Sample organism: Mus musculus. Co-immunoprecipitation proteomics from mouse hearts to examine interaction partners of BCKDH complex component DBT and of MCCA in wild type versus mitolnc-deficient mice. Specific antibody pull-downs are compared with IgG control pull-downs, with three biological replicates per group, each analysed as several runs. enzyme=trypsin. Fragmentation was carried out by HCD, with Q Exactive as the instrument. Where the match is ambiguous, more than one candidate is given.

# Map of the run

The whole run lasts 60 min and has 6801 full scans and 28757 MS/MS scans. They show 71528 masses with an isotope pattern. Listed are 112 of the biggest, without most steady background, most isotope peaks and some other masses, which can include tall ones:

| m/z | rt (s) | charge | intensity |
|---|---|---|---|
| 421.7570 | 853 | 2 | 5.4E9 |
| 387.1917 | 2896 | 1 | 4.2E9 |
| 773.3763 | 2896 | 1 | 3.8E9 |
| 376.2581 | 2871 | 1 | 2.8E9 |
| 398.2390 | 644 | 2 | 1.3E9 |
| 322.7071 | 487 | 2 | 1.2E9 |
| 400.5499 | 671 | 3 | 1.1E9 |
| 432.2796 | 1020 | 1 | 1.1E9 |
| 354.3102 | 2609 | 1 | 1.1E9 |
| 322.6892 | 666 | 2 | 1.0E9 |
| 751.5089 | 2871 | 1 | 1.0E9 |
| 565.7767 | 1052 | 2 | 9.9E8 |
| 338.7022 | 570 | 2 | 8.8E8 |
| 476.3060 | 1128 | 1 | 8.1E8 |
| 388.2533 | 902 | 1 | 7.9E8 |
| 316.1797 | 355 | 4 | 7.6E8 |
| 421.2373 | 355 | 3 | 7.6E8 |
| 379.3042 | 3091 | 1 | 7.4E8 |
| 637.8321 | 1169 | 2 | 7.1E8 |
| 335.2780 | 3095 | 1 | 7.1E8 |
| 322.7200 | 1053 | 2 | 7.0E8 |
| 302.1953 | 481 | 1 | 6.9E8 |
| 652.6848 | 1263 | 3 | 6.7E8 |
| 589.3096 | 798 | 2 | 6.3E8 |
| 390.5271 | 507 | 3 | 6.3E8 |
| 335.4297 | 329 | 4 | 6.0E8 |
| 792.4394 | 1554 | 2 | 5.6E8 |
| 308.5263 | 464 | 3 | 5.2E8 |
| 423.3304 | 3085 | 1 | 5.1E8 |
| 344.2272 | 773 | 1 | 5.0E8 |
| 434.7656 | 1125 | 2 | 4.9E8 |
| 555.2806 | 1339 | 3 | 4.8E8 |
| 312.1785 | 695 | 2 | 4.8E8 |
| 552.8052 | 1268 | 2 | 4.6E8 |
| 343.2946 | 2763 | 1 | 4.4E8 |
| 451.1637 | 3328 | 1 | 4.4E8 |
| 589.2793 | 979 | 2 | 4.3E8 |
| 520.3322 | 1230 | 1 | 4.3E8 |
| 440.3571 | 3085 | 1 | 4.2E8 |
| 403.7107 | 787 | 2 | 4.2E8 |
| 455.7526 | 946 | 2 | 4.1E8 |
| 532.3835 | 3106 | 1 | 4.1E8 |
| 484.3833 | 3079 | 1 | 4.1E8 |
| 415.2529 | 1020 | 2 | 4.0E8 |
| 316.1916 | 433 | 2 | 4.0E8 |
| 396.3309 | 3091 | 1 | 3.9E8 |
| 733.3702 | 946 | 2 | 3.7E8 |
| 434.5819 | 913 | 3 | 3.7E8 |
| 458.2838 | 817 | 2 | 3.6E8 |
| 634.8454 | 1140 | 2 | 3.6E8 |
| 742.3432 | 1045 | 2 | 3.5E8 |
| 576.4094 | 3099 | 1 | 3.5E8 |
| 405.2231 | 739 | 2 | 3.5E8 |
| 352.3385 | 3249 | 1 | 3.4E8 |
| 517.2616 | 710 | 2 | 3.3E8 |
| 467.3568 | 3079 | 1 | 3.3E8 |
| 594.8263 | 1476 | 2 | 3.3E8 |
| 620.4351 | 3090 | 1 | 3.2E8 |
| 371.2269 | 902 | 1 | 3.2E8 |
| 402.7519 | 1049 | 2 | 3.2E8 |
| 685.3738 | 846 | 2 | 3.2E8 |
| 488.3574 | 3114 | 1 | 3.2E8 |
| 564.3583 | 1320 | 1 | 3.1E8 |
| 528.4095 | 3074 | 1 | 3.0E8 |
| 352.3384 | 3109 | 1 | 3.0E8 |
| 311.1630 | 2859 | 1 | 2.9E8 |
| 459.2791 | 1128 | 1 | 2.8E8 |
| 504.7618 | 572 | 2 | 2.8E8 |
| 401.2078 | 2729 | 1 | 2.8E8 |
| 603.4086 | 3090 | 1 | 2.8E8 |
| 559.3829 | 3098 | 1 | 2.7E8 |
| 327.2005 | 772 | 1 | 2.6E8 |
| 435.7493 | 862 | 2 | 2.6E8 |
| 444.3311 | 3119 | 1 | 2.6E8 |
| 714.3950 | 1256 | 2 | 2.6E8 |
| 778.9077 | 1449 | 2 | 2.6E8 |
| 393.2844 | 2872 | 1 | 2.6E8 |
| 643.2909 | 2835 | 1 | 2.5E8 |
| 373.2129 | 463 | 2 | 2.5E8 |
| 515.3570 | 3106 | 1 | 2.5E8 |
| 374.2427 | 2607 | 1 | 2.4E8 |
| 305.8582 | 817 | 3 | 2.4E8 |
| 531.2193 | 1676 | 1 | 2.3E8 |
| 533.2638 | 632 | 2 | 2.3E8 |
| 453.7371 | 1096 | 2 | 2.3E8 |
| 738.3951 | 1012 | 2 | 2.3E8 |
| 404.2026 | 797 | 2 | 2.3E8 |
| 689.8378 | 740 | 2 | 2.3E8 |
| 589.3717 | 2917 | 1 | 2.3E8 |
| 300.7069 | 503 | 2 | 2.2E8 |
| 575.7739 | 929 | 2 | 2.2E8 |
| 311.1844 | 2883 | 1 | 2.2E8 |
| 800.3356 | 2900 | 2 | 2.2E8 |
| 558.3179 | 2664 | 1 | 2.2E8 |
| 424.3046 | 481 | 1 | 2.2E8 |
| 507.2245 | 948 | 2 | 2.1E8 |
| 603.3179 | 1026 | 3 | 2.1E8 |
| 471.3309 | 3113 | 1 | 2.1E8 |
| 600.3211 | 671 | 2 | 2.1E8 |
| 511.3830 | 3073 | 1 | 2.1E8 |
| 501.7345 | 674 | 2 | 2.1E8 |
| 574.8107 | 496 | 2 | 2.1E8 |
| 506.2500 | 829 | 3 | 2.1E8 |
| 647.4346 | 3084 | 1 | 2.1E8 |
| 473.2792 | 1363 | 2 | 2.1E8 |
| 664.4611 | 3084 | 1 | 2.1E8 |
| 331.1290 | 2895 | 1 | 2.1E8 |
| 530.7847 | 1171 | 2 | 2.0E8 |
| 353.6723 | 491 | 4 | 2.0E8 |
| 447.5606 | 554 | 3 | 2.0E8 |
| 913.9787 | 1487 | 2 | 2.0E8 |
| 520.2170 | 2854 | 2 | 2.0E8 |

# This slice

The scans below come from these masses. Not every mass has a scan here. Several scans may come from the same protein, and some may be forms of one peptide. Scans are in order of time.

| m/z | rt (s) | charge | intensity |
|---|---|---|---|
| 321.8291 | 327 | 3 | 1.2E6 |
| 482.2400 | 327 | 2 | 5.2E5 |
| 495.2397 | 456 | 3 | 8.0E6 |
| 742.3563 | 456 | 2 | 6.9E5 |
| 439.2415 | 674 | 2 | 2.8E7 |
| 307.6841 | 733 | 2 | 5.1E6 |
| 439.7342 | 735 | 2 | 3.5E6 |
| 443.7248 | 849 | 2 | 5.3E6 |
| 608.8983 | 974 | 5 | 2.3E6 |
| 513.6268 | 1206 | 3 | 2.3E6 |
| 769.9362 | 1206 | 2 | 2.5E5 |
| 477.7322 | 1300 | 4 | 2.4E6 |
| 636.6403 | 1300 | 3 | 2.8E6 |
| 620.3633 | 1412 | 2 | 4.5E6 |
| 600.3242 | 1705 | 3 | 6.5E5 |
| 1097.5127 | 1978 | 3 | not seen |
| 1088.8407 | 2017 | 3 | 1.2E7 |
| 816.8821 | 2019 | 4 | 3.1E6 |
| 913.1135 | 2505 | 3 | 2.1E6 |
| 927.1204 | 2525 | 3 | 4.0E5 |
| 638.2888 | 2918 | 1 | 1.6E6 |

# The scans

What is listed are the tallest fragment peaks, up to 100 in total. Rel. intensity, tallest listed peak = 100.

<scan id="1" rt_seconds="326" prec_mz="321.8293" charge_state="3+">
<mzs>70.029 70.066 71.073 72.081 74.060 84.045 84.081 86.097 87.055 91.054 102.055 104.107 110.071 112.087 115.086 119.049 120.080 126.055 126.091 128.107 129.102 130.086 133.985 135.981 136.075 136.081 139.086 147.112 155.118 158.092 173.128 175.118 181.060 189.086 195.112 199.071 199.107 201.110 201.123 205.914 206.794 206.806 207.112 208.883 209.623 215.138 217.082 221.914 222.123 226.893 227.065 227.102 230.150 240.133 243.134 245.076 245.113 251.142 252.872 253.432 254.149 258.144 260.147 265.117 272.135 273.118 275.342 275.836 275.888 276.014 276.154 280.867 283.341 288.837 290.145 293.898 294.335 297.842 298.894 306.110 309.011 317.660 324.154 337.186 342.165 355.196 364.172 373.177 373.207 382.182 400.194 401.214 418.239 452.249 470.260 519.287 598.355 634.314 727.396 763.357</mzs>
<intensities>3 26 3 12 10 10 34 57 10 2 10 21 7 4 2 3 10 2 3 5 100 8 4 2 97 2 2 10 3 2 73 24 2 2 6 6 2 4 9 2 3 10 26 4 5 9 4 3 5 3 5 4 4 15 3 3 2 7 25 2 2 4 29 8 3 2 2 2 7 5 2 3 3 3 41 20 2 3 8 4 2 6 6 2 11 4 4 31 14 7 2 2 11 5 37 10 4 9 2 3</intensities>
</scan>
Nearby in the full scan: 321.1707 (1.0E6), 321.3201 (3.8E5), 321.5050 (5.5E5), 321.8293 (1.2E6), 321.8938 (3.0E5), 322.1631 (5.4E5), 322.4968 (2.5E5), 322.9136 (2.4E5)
Candidates:
1. SLEDTKN(deam)R [99%]
Source protein: Keratin, type I cytoskeletal 9 (KRT9, P35527, Homo sapiens) (or a close relative), a common contaminant
Annotated peaks: immonium T (74.060), immonium E-H2O (84.045), immonium K-NH3 (84.081), immonium L/I (86.097), immonium E (102.055), immonium R-NH3 (112.087), y1-NH3 (158.092), a2 (173.128), y1 (175.118), y3-NH3++ (201.110), b2 (201.123), y3++ (209.623), y4-H2O++ (251.142), y4++ (260.147), y2-H2O (272.135), y2-NH3 (273.118), y2 (290.145), y5++ (317.660), y6-H2O++ (373.177), y6++ (382.182), y3-NH3 (401.214), y3 (418.239), y4 (519.287), y5 (634.314), y6 (763.357)

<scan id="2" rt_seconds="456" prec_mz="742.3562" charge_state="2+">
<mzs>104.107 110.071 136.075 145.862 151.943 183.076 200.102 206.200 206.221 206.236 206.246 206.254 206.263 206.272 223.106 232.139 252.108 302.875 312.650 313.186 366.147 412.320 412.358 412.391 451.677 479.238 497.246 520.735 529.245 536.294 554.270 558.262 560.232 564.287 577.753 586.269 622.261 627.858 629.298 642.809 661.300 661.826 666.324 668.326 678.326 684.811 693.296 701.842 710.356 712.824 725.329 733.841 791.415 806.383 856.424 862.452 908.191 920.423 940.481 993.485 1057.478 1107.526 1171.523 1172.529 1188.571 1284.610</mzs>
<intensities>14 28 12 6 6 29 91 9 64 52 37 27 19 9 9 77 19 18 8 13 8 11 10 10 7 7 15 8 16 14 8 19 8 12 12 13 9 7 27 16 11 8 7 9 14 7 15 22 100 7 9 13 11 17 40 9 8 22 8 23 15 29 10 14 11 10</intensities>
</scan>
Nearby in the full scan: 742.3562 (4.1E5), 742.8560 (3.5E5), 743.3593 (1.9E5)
Candidates:
1. AQINHNIAM(ox)QN(deam)GR [98%]
Source protein: Myozenin-2 (Myoz2, Q9JJW5)
Annotated peaks: immonium H (110.071), b2-NH3 (183.076), b2 (200.102), y2 (232.139), b3 (313.186), int. INHN (479.238), y9-CH4SO++ (497.246), y9-NH3++ (520.735), y9++ (529.245), a5 (536.294), y10-CH4SO++ (554.270), y5-CH4SO (558.262), b5 (564.287), y10-NH3++ (577.753), y10++ (586.269), y5 (622.261), y6-CH4SO (629.298), y11++ (642.809), b6-NH3 (661.300), b6 (678.326), y6 (693.296), parent-CH4SO++ (710.356), parent-NH3++ (733.841), b7 (791.415), y7 (806.383), y8-CH4SO (856.424), b8 (862.452), y8 (920.423), y9-CH4SO (993.485), y9 (1057.478), y10-CH4SO (1107.526), y10 (1171.523), y10 M+1 (1172.529), b11-CH4SO (1188.571), y11 (1284.610)

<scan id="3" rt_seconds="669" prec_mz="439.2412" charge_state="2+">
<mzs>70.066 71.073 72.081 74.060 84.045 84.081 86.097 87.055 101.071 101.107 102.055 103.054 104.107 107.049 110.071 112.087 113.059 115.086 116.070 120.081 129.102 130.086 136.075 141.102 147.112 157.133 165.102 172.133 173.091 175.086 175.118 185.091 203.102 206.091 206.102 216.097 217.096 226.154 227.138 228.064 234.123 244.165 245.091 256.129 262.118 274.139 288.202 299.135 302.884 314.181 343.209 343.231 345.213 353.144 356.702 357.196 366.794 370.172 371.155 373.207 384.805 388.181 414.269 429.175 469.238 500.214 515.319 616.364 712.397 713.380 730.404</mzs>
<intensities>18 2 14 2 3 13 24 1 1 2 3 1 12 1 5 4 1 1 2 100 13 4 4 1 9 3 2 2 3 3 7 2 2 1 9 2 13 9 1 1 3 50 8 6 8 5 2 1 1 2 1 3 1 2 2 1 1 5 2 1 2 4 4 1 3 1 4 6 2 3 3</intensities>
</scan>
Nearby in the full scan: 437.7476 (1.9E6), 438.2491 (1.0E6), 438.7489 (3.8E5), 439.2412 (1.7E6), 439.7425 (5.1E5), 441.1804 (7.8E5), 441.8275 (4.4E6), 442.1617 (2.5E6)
Candidates:
1. FNTTAVPK [99%]
Source protein: Myozenin-2 (Myoz2, Q9JJW5)
Annotated peaks: immonium P (70.066), immonium V (72.081), immonium T (74.060), immonium K-NH3 (84.081), immonium N (87.055), immonium K (101.107), immonium F (120.081), y1-H2O (129.102), y1-NH3 (130.086), y1 (147.112), int. TA (173.091), int. TT-H2O (185.091), int. TT (203.102), int. NT (216.097), y2-H2O (226.154), y2-NH3 (227.138), a2 (234.123), y2 (244.165), b2-NH3 (245.091), int. TTA-H2O (256.129), b2 (262.118), int. TTA (274.139), y3 (343.231), y7-H2O++ (356.702), y7-NH3++ (357.196), int. TTAV (373.207), int. NTTA (388.181), y4 (414.269), y5 (515.319), y6 (616.364), y7-H2O (712.397), y7-NH3 (713.380), y7 (730.404)

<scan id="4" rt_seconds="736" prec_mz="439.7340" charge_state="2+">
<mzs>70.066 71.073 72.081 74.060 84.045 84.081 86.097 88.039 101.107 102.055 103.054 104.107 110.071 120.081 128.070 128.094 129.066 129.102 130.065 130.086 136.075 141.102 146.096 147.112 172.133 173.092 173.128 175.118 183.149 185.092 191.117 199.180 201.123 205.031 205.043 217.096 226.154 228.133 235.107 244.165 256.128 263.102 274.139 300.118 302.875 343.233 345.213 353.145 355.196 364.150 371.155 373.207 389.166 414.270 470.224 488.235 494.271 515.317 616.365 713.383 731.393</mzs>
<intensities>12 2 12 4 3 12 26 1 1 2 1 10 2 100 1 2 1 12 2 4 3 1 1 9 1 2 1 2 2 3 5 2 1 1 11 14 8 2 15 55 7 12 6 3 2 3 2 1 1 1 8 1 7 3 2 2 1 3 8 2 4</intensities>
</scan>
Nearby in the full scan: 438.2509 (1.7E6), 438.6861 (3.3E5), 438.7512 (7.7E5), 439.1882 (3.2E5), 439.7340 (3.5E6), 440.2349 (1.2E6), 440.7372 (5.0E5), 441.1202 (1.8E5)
Relative to scan 3, this peptide measures about 0.99 Da heavier. Recurring here: scan 3's y1, y2, y3, y4, y5 and y6. Moved by the same mass: scan 3's b2 to 263.102, y7 to 731.393.
Candidates:
1. FN(deam)TTAVPK [99%]
Source protein: Myozenin-2 (Myoz2, Q9JJW5)
Annotated peaks: immonium P (70.066), immonium V (72.081), immonium T (74.060), immonium K-NH3 (84.081), immonium K (101.107), immonium F (120.081), y1-H2O (129.102), y1-NH3 (130.086), y1 (147.112), int. TA (173.092), y2-H2O (226.154), a2 (235.107), y2 (244.165), int. TTA-H2O (256.128), b2 (263.102), int. TTA (274.139), y3 (343.233), b3 (364.150), int. TTAV (373.207), int. N(deam)TTA (389.166), y4 (414.270), y5 (515.317), y6 (616.365), y7-H2O (713.383), y7 (731.393)

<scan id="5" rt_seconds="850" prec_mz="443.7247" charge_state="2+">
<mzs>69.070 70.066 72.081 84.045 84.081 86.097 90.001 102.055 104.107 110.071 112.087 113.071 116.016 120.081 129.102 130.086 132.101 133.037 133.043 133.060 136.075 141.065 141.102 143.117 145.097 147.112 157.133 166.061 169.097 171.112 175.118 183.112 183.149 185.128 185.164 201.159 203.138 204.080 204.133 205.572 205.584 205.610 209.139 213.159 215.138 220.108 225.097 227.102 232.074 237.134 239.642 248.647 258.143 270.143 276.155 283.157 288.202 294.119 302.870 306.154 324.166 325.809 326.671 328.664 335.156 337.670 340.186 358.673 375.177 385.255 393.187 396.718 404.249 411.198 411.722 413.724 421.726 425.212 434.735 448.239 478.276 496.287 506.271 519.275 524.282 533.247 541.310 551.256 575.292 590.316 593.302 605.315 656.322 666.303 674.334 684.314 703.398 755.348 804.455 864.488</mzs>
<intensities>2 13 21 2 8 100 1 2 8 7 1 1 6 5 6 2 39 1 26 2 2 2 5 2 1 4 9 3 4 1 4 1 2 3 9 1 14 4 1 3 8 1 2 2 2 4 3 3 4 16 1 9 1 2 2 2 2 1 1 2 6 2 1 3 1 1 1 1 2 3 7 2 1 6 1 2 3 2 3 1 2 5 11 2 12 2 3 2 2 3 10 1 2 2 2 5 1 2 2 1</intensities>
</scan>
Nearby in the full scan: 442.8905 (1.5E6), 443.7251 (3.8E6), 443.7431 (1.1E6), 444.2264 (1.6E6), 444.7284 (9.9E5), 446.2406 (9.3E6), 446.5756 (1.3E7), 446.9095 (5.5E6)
Candidates:
1. VHSSIC(cam)AL [99%]
Source protein: Laforin (Epm2a, Q9WUA5)
Annotated peaks: immonium V (72.081), immonium L/I (86.097), immonium H (110.071), y1 (132.101), immonium C(cam) (133.043), y2-H2O (185.128), y2 (203.138), int. C(cam)A-CO (204.080), a2 (209.139), int. HS (225.097), int. C(cam)A (232.074), b2 (237.134), b3-H2O (306.154), b3 (324.166), b4-H2O (393.187), b4 (411.198), int. HSSI (425.212), a5 (496.287), b5-H2O (506.271), b5 (524.282), a6 (656.322), b6-H2O (666.303), b6 (684.314), b7 (755.348)

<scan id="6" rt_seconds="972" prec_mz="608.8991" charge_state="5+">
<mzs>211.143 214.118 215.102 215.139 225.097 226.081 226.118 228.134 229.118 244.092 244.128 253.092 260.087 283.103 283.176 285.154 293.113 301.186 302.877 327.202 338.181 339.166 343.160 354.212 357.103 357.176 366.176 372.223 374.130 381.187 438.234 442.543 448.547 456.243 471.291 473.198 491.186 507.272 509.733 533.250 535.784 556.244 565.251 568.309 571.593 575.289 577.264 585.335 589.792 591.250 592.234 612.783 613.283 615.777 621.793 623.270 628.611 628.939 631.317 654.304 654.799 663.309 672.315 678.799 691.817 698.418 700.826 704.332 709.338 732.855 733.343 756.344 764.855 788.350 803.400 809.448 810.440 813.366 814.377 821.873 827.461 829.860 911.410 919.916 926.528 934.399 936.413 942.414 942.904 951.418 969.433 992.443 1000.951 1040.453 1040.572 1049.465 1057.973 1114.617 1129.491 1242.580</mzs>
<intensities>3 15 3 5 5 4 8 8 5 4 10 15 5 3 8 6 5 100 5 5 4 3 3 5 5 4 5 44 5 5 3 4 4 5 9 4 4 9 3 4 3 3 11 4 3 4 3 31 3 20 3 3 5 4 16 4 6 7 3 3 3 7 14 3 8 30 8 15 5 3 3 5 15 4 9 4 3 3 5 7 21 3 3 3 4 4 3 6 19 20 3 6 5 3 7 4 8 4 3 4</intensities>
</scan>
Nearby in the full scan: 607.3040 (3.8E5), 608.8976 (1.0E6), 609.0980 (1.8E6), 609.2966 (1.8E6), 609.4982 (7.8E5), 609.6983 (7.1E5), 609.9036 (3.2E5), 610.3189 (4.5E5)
Candidates:
1. KN(deam)HKEEM(ox)SQLTGQNSGDVNVEINVAPGK [85%]
2. KNHKEEM(ox)SQ(deam)LTGQNSGDVNVEINVAPGK [10%]
Source protein: Keratin, type I cytoskeletal 9 (KRT9, P35527, Homo sapiens) (or a close relative), a common contaminant
Annotated peaks for the first candidate: int. VN (214.118), int. DV (215.102), int. LT (215.139), int. N(deam)H-CO (225.097), b2-H2O (226.118), int. IN (228.134), int. VE (229.118), b2 (244.128), int. N(deam)H (253.092), int. SGD (260.087), y3-H2O (283.176), int. NVA (285.154), y3 (301.186), int. INV (327.202), int. EIN-H2O (339.166), int. NVE (343.160), y4-H2O (354.212), int. EIN (357.176), y4 (372.223), int. NSGD (374.130), b3 (381.187), b11+++ (448.547), int. NVEI (456.243), y5 (471.291), b9-H2O++ (556.244), b9++ (565.251), y6-NH3 (568.309), b15+++ (577.264), y6 (585.335), b10-H2O++ (612.783), b10-NH3++ (613.283), b10++ (621.793), b11-H2O++ (663.309), b11++ (672.315), b12-H2O++ (691.817), y7 (698.418), b12++ (700.826), b13-NH3++ (756.344), b13++ (764.855), y8-H2O (809.448), y8-NH3 (810.440), b14-NH3++ (813.366), b14++ (821.873), y8 (827.461), y9 (926.528), b17-H2O++ (942.414), b17-NH3++ (942.904), b17++ (951.418), b18-NH3++ (992.443), b18++ (1000.951), y10 (1040.572), b19-NH3++ (1049.465), b19++ (1057.973), b9 (1129.491), b10 (1242.580)

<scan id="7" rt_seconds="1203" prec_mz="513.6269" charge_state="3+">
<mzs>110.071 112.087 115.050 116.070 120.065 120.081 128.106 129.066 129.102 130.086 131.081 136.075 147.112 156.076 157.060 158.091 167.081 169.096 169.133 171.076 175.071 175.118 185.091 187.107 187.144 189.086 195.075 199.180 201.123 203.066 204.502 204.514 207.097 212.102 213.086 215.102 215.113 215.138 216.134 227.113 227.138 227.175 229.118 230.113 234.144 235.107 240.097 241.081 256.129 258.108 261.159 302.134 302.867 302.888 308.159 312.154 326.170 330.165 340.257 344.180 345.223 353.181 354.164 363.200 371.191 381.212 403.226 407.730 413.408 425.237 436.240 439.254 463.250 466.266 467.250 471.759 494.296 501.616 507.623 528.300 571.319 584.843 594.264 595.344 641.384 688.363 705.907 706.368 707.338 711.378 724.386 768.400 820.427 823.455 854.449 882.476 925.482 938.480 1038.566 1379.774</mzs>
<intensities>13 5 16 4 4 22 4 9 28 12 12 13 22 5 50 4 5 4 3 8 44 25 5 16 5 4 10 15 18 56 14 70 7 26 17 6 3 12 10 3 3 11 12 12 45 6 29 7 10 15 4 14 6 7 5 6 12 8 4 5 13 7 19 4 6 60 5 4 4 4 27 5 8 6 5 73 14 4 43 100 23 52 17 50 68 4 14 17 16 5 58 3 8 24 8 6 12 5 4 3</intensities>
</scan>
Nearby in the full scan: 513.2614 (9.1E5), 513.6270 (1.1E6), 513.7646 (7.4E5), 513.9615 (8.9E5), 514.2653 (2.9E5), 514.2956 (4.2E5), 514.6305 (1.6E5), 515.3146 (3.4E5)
Candidates:
1. QELLLAGSRPELGR [99%]
Source protein: Laforin (Epm2a, Q9WUA5)
Annotated peaks: immonium R-NH3 (112.087), y1-NH3 (158.091), y1 (175.118), y2-NH3 (215.113), a2 (230.113), b2-H2O (240.097), b2-NH3 (241.081), b2 (258.108), int. LLL (340.257), y3 (345.223), b3-H2O (353.181), b3-NH3 (354.164), b3 (371.191), y7++ (407.730), y8++ (436.240), y9-NH3++ (463.250), b4-H2O (466.266), b4-NH3 (467.250), y9++ (471.759), parent-H2O+++ (507.623), y10++ (528.300), y5 (571.319), y11++ (584.843), y12++ (641.384), y13++ (705.907), y8-NH3 (854.449), y9-NH3 (925.482), y10-NH3 (1038.566)

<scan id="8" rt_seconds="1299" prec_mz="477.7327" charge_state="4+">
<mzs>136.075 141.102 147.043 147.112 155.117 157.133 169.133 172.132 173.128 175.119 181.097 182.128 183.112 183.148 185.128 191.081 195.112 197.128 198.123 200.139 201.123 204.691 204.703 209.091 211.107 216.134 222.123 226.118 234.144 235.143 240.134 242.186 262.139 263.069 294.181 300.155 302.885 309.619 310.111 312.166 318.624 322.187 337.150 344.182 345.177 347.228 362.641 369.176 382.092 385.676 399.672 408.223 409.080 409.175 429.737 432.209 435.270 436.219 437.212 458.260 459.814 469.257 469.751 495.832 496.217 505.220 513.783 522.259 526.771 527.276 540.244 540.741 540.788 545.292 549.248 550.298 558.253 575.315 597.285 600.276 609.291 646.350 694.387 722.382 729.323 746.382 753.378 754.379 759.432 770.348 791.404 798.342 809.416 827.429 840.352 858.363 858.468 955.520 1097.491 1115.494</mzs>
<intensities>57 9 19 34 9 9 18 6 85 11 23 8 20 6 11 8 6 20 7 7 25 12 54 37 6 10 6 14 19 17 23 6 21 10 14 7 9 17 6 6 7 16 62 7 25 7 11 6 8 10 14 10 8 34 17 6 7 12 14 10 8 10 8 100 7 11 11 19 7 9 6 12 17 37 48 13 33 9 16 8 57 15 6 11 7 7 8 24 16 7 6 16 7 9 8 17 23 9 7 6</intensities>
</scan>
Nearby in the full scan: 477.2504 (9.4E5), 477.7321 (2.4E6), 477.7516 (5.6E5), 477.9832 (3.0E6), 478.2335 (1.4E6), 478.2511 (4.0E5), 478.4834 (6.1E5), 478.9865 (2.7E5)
Candidates:
1. EKEEYHLADLASLM(ox)DK [90%]
Source protein: Small ribosomal subunit protein mS27 (Mrps27, Q8BK72)
Annotated peaks: immonium Y (136.075), y1 (147.112), b2-H2O (240.134), y2 (262.139), int. LAD (300.155), int. HLA (322.187), y3-CH4SO (345.177), b3-H2O (369.176), b6-H2O++ (399.672), y3 (409.175), int. HLAD (437.212), y4-CH4SO (458.260), y4 (522.259), y5-CH4SO (545.292), b9-H2O++ (549.248), b9++ (558.253), y5 (609.291), b6-H2O (798.342), b9-H2O (1097.491), b9 (1115.494)

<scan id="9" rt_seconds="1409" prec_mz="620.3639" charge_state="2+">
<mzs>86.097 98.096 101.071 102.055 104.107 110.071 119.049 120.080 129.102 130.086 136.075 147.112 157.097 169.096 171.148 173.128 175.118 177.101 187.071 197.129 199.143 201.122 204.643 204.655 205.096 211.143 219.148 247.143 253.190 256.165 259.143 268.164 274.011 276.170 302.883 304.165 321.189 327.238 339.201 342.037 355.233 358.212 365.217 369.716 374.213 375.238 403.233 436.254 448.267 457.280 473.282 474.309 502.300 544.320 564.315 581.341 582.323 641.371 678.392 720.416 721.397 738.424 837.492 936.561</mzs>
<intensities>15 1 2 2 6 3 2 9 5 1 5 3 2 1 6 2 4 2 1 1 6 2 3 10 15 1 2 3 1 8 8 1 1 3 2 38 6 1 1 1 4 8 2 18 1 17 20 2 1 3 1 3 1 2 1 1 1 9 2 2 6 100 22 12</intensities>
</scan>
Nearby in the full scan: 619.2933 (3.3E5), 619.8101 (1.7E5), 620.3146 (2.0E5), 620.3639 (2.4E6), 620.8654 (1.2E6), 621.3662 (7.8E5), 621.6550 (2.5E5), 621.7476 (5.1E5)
Candidates:
1. FGVVVPPAVAGAR [99%]
Source protein: Laforin (Epm2a, Q9WUA5)
Annotated peaks: immonium F (120.080), int. GV-CO (129.102), int. GV (157.097), int. PA (169.096), int. VV-CO (171.148), y1 (175.118), a2 (177.101), int. VP (197.129), int. VV (199.143), b2 (205.096), int. GVV (256.165), int. PAV (268.164), a3 (276.170), b3 (304.165), y7++ (321.189), int. PAVA (339.201), int. GVVV (355.233), int. VPPA (365.217), y8++ (369.716), y4 (374.213), a4 (375.238), b4 (403.233), int. PPAVA (436.254), y5 (473.282), a5 (474.309), b5 (502.300), y6 (544.320), b6-H2O (581.341), y7 (641.371), b7-H2O (678.392), y8-NH3 (721.397), y8 (738.424), y9 (837.492), y10 (936.561)

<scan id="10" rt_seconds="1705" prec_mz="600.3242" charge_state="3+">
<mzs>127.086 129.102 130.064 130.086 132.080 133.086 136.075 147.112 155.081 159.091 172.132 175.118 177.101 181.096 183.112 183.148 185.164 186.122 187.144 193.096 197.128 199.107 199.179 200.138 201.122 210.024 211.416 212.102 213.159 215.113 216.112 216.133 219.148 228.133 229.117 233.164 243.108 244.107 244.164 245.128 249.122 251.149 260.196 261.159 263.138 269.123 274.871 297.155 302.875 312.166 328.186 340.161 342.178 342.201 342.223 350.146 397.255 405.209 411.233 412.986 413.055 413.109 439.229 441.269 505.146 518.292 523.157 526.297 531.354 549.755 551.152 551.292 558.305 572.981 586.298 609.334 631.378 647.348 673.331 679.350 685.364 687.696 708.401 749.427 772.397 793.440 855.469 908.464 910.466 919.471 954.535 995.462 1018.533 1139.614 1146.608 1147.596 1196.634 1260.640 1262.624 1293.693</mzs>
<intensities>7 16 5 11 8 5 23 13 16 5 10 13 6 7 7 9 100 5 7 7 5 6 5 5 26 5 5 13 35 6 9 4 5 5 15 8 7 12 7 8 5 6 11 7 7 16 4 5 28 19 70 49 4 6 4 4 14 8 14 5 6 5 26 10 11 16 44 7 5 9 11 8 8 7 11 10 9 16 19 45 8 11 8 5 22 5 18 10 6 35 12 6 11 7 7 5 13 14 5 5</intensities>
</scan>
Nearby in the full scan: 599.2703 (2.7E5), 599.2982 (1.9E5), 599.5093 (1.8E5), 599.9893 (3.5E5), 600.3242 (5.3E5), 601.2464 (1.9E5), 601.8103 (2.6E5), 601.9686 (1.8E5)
Candidates:
1. VIDLPGGGAVFVM(ox)EHLK as its M+1 isotope [99%]
Source protein: Fructosamine-3-kinase (Fn3k, Q9ER35)
Annotated peaks: y1-H2O (129.102), y1-NH3 (130.086), y1 (147.112), a2 (185.164), int. PGG (212.102), b2 (213.159), int. GAV (228.133), int. GGGA (243.108), y2 (260.196), int. PGGG (269.123), b3 (328.186), int. PGGGA (340.161), int. IDL (342.201), y3 (397.255), int. PGGGAV (439.229), b4 (441.269), y4 (526.297), y5-CH4SO (609.334), y13-CH4SO++ (647.348), y5 (673.331), y13++ (679.350), y6-CH4SO (708.401), y6 (772.397), y7-CH4SO (855.469), y7 (919.471), y8-CH4SO (954.535), y8 (1018.533), y11-CH4SO (1139.614), y12-CH4SO (1196.634), y12 (1260.640), y13-CH4SO (1293.693)

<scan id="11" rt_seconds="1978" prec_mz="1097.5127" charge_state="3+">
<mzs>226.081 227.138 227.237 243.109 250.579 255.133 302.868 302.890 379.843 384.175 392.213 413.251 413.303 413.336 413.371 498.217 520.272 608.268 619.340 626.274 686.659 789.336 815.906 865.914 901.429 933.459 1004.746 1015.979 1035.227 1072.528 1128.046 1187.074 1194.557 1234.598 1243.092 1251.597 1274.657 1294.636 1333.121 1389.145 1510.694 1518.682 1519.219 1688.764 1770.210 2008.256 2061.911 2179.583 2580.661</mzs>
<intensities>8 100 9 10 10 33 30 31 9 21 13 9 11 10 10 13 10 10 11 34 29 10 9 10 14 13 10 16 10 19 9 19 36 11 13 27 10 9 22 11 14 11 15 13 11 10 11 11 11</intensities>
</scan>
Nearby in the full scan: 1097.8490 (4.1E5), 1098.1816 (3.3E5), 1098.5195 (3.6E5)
Candidates:
1. (+26)-DIENQYETQITQIEHEVSSSGQEVQSSAK [90%]
Source protein: Keratin, type I cytoskeletal 9 (KRT9, P35527, Homo sapiens) (or a close relative), a common contaminant
Annotated peaks: a2 (227.138), int. NQ (243.109), b2 (255.133), b3 (384.175), y4 (392.213), b4 (498.217), y5 (520.272), b5-H2O (608.268), y6 (619.340), b5 (626.274), b6 (789.336), y17++ (901.429), y9 (933.459), y19++ (1015.979), y20++ (1072.528), y21-NH3++ (1128.046), y22++ (1187.074), y12 (1194.557), y23-NH3++ (1243.092), y23++ (1251.597), y24++ (1333.121), y16 (1688.764)

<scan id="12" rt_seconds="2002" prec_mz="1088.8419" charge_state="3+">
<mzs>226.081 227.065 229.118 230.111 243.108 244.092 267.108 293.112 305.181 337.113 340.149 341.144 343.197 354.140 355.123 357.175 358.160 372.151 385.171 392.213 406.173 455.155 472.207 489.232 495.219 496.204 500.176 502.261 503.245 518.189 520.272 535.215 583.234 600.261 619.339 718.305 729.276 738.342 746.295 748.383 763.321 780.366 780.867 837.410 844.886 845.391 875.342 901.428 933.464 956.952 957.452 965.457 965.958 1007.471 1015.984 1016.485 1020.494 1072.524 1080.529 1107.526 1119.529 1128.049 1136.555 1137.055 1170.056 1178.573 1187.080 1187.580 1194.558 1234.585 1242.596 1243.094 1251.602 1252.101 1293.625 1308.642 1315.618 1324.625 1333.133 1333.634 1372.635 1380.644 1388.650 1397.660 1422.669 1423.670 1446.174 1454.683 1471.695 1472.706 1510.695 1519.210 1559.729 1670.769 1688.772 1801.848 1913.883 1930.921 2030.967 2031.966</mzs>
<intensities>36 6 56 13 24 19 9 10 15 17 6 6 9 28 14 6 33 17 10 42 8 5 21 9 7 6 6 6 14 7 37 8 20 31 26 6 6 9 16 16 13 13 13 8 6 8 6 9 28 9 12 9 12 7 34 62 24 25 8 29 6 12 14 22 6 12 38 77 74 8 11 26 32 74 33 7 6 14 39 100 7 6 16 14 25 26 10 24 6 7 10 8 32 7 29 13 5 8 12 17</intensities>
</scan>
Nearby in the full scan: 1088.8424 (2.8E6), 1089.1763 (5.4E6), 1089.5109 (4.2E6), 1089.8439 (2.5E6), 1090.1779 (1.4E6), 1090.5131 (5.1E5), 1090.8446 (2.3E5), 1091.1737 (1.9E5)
Compared with scan 11, the neutral mass is about 26.01 Da lighter. Recurring here: that scan's y12, y16, y17++, y19++, y20++, y22++, y23++ and y24++. Shifted by that mass: scan 11's b2 to 229.118, b3 to 358.160, b4 to 472.207, b5 to 600.261, b6 to 763.321.
Candidates:
1. DIENQYETQITQIEHEVSSSGQEVQSSAK [99%]
Source protein: Keratin, type I cytoskeletal 9 (KRT9, P35527, Homo sapiens) (or a close relative), a common contaminant
Annotated peaks: int. EN-H2O (226.081), b2 (229.118), int. TQ (230.111), int. NQ (243.108), int. EN (244.092), int. EH (267.108), int. YE (293.112), y3 (305.181), b3-H2O (340.149), int. TQI (343.197), int. ENQ-H2O (354.140), int. IEN (357.175), b3 (358.160), int. ENQ (372.151), y4 (392.213), int. NQY (406.173), b4 (472.207), int. EHEV (495.219), y5-H2O (502.261), y5-NH3 (503.245), y5 (520.272), int. ENQY (535.215), b5-NH3 (583.234), b5 (600.261), y6 (619.339), b6-NH3 (746.295), y7 (748.383), b6 (763.321), y15++ (780.366), y15++ M+1 (780.867), y16++ (844.886), y16++ M+1 (845.391), b7-NH3 (875.342), y17++ (901.428), y9 (933.464), y18-NH3++ (956.952), y18-NH3++ M+1 (957.452), y18++ (965.457), y18++ M+1 (965.958), y19-NH3++ (1007.471), y19++ (1015.984), y19++ M+1 (1016.485), y10 (1020.494), y20++ (1072.524), y11 (1107.526), y21-NH3++ (1128.049), y21++ (1136.555), y21++ M+1 (1137.055), y22-NH3++ (1178.573), y22++ (1187.080), y22++ M+1 (1187.580), y12 (1194.558), y23-H2O++ (1242.596), y23-NH3++ (1243.094), y23++ (1251.602), y23++ M+1 (1252.101), y13 (1293.625), y24-NH3++ (1324.625), y24++ (1333.133), y24++ M+1 (1333.634), y25-NH3++ (1388.650), y14 (1422.669), y14 M+1 (1423.670), y15 (1559.729), y16-H2O (1670.769), y16 (1688.772), y17 (1801.848), y19 (2030.967), y19 M+1 (2031.966)

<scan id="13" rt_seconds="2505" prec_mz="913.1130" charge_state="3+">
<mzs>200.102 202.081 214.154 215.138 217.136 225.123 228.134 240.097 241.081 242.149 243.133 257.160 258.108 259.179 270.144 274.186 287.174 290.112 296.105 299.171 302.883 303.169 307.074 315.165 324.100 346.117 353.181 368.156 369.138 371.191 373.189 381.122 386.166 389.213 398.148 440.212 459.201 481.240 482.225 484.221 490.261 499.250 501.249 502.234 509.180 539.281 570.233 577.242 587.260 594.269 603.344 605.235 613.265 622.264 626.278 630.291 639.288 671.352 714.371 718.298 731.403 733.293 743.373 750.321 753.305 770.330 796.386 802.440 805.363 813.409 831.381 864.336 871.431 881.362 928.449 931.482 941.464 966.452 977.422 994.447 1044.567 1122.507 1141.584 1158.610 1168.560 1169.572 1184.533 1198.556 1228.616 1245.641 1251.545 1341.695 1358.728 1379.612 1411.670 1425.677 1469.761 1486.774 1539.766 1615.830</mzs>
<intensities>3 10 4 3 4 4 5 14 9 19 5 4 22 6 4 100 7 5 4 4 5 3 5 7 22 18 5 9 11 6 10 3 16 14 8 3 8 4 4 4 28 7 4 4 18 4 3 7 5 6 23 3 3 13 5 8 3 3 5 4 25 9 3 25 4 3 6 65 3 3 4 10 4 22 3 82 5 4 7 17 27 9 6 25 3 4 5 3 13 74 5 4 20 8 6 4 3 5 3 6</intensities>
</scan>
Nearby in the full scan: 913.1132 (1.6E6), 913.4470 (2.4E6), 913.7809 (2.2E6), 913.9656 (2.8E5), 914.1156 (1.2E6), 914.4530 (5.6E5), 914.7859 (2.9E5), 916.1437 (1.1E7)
Candidates:
1. YC(cam)GQLQMIQEQISNLEAQITDVR [99%]
Source protein: Keratin, type I cytoskeletal 9 (KRT9, P35527, Homo sapiens) (or a close relative), a common contaminant
Annotated peaks: int. AQ (200.102), int. SN (202.081), int. QL-CO (214.154), int. IT (215.138), int. LE-H2O (225.123), int. NL (228.134), int. QE-H2O (240.097), int. QL (242.149), int. LE (243.133), y2-NH3 (257.160), int. QE (258.108), y2 (274.186), a2 (296.105), int. GQL (299.171), int. ISN (315.165), b2 (324.100), int. C(cam)GQ (346.117), int. IQE-H2O (353.181), int. QEQ-H2O (368.156), int. IQE (371.191), int. LQM (373.189), b3 (381.122), int. QEQ (386.166), y3 (389.213), int. C(cam)GQL (459.201), y4 (490.261), int. IQEQ (499.250), int. QLQM (501.249), int. MIQE (502.234), b4 (509.180), a5 (594.269), y5 (603.344), b5-NH3 (605.235), b5 (622.264), y12-NH3++ (671.352), y6-NH3 (714.371), y6 (731.403), b6-NH3 (733.293), b6 (750.321), y7 (802.440), b7-NH3 (864.336), b7 (881.362), y8 (931.482), a8 (966.452), b8-NH3 (977.422), b8 (994.447), y9 (1044.567), b9 (1122.507), y10-NH3 (1141.584), y10 (1158.610), y11-NH3 (1228.616), y11 (1245.641), b10 (1251.545), y12-NH3 (1341.695), y12 (1358.728), b11 (1379.612), y13-NH3 (1469.761), y13 (1486.774), y14 (1615.830)

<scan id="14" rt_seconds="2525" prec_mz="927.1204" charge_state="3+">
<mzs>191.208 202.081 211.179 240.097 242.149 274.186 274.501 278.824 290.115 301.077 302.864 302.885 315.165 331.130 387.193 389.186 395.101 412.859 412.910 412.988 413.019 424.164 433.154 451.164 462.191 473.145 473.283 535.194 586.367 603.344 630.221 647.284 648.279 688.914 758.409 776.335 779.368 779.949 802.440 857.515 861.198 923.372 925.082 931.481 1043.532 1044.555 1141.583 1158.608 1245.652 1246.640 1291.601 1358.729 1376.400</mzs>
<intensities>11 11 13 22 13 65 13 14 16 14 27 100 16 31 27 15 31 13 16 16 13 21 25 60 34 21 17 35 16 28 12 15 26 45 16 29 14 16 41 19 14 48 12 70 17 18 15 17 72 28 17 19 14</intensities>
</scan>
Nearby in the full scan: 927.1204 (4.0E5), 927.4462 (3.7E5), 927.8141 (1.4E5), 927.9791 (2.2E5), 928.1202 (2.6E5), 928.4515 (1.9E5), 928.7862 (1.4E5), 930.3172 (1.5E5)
Compared with scan 13, the neutral mass is about 42.02 Da heavier. Recurring here: that scan's y2, y5, y7, y8, y9, y10 and y12. Moved by the same mass: that scan's b7 to 923.372.
Candidates:
1. (+26)-YC(cam)GQLQM(ox)IQEQISNLEAQITDVR [85%]
2. something else [15%]
Source protein: Keratin, type I cytoskeletal 9 (KRT9, P35527, Homo sapiens) (or a close relative), a common contaminant
Annotated peaks: y2 (274.186), int. ISN (315.165), int. LQM(ox) (389.186), b4 (535.194), y5 (603.344), b5 (648.279), b6 (776.335), y7 (802.440), b7 (923.372), y8 (931.481), y9 (1044.555), y10-NH3 (1141.583), y10 (1158.608), y12 (1358.729)

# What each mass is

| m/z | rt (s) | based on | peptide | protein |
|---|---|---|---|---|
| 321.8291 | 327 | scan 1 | SLEDTKN(deam)R | KRT9 of Homo sapiens (or a close relative), a contaminant |
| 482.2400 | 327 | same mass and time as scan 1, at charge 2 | SLEDTKN(deam)R | KRT9 of Homo sapiens (or a close relative), a contaminant |
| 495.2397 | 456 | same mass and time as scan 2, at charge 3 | AQINHNIAM(ox)QN(deam)GR | Myoz2 |
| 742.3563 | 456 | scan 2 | AQINHNIAM(ox)QN(deam)GR | Myoz2 |
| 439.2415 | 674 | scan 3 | FNTTAVPK | Myoz2 |
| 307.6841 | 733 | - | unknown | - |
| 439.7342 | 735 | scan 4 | FN(deam)TTAVPK | Myoz2 |
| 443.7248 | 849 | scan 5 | VHSSIC(cam)AL | Epm2a |
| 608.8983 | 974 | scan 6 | KN(deam)HKEEM(ox)SQLTGQNSGDVNVEINVAPGK (site uncertain) | KRT9 of Homo sapiens (or a close relative), a contaminant |
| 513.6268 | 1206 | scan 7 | QELLLAGSRPELGR | Epm2a |
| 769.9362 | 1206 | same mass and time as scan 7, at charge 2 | QELLLAGSRPELGR | Epm2a |
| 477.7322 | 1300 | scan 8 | EKEEYHLADLASLM(ox)DK | Mrps27 |
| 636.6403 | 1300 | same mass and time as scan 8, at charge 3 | EKEEYHLADLASLM(ox)DK | Mrps27 |
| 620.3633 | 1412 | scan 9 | FGVVVPPAVAGAR | Epm2a |
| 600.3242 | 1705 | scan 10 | VIDLPGGGAVFVM(ox)EHLK as its M+1 isotope | Fn3k |
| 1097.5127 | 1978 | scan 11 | (+26)-DIENQYETQITQIEHEVSSSGQEVQSSAK | KRT9 of Homo sapiens (or a close relative), a contaminant |
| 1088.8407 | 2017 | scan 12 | DIENQYETQITQIEHEVSSSGQEVQSSAK | KRT9 of Homo sapiens (or a close relative), a contaminant |
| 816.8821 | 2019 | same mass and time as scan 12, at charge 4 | DIENQYETQITQIEHEVSSSGQEVQSSAK | KRT9 of Homo sapiens (or a close relative), a contaminant |
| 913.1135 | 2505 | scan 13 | YC(cam)GQLQMIQEQISNLEAQITDVR | KRT9 of Homo sapiens (or a close relative), a contaminant |
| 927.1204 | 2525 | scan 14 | (+26)-YC(cam)GQLQM(ox)IQEQISNLEAQITDVR | KRT9 of Homo sapiens (or a close relative), a contaminant |
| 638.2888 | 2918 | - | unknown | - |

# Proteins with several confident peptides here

- Scans 1, 6, 11, 12, 13 and 14: 4 peptides of Keratin, type I cytoskeletal 9 (KRT9, P35527, Homo sapiens), a common contaminant. These scans cover residues 290-317, 340-368 and 397-427 of its 623 residues.
- Scans 2, 3 and 4: 2 peptides of Myozenin-2 (Myoz2, Q9JJW5). These scans cover residues 79-91 and 139-146 of its 264 residues.
- Scans 5, 7 and 9: 3 peptides of Laforin (Epm2a, Q9WUA5). These scans cover residues 5-31 and 323-330 of its 330 residues.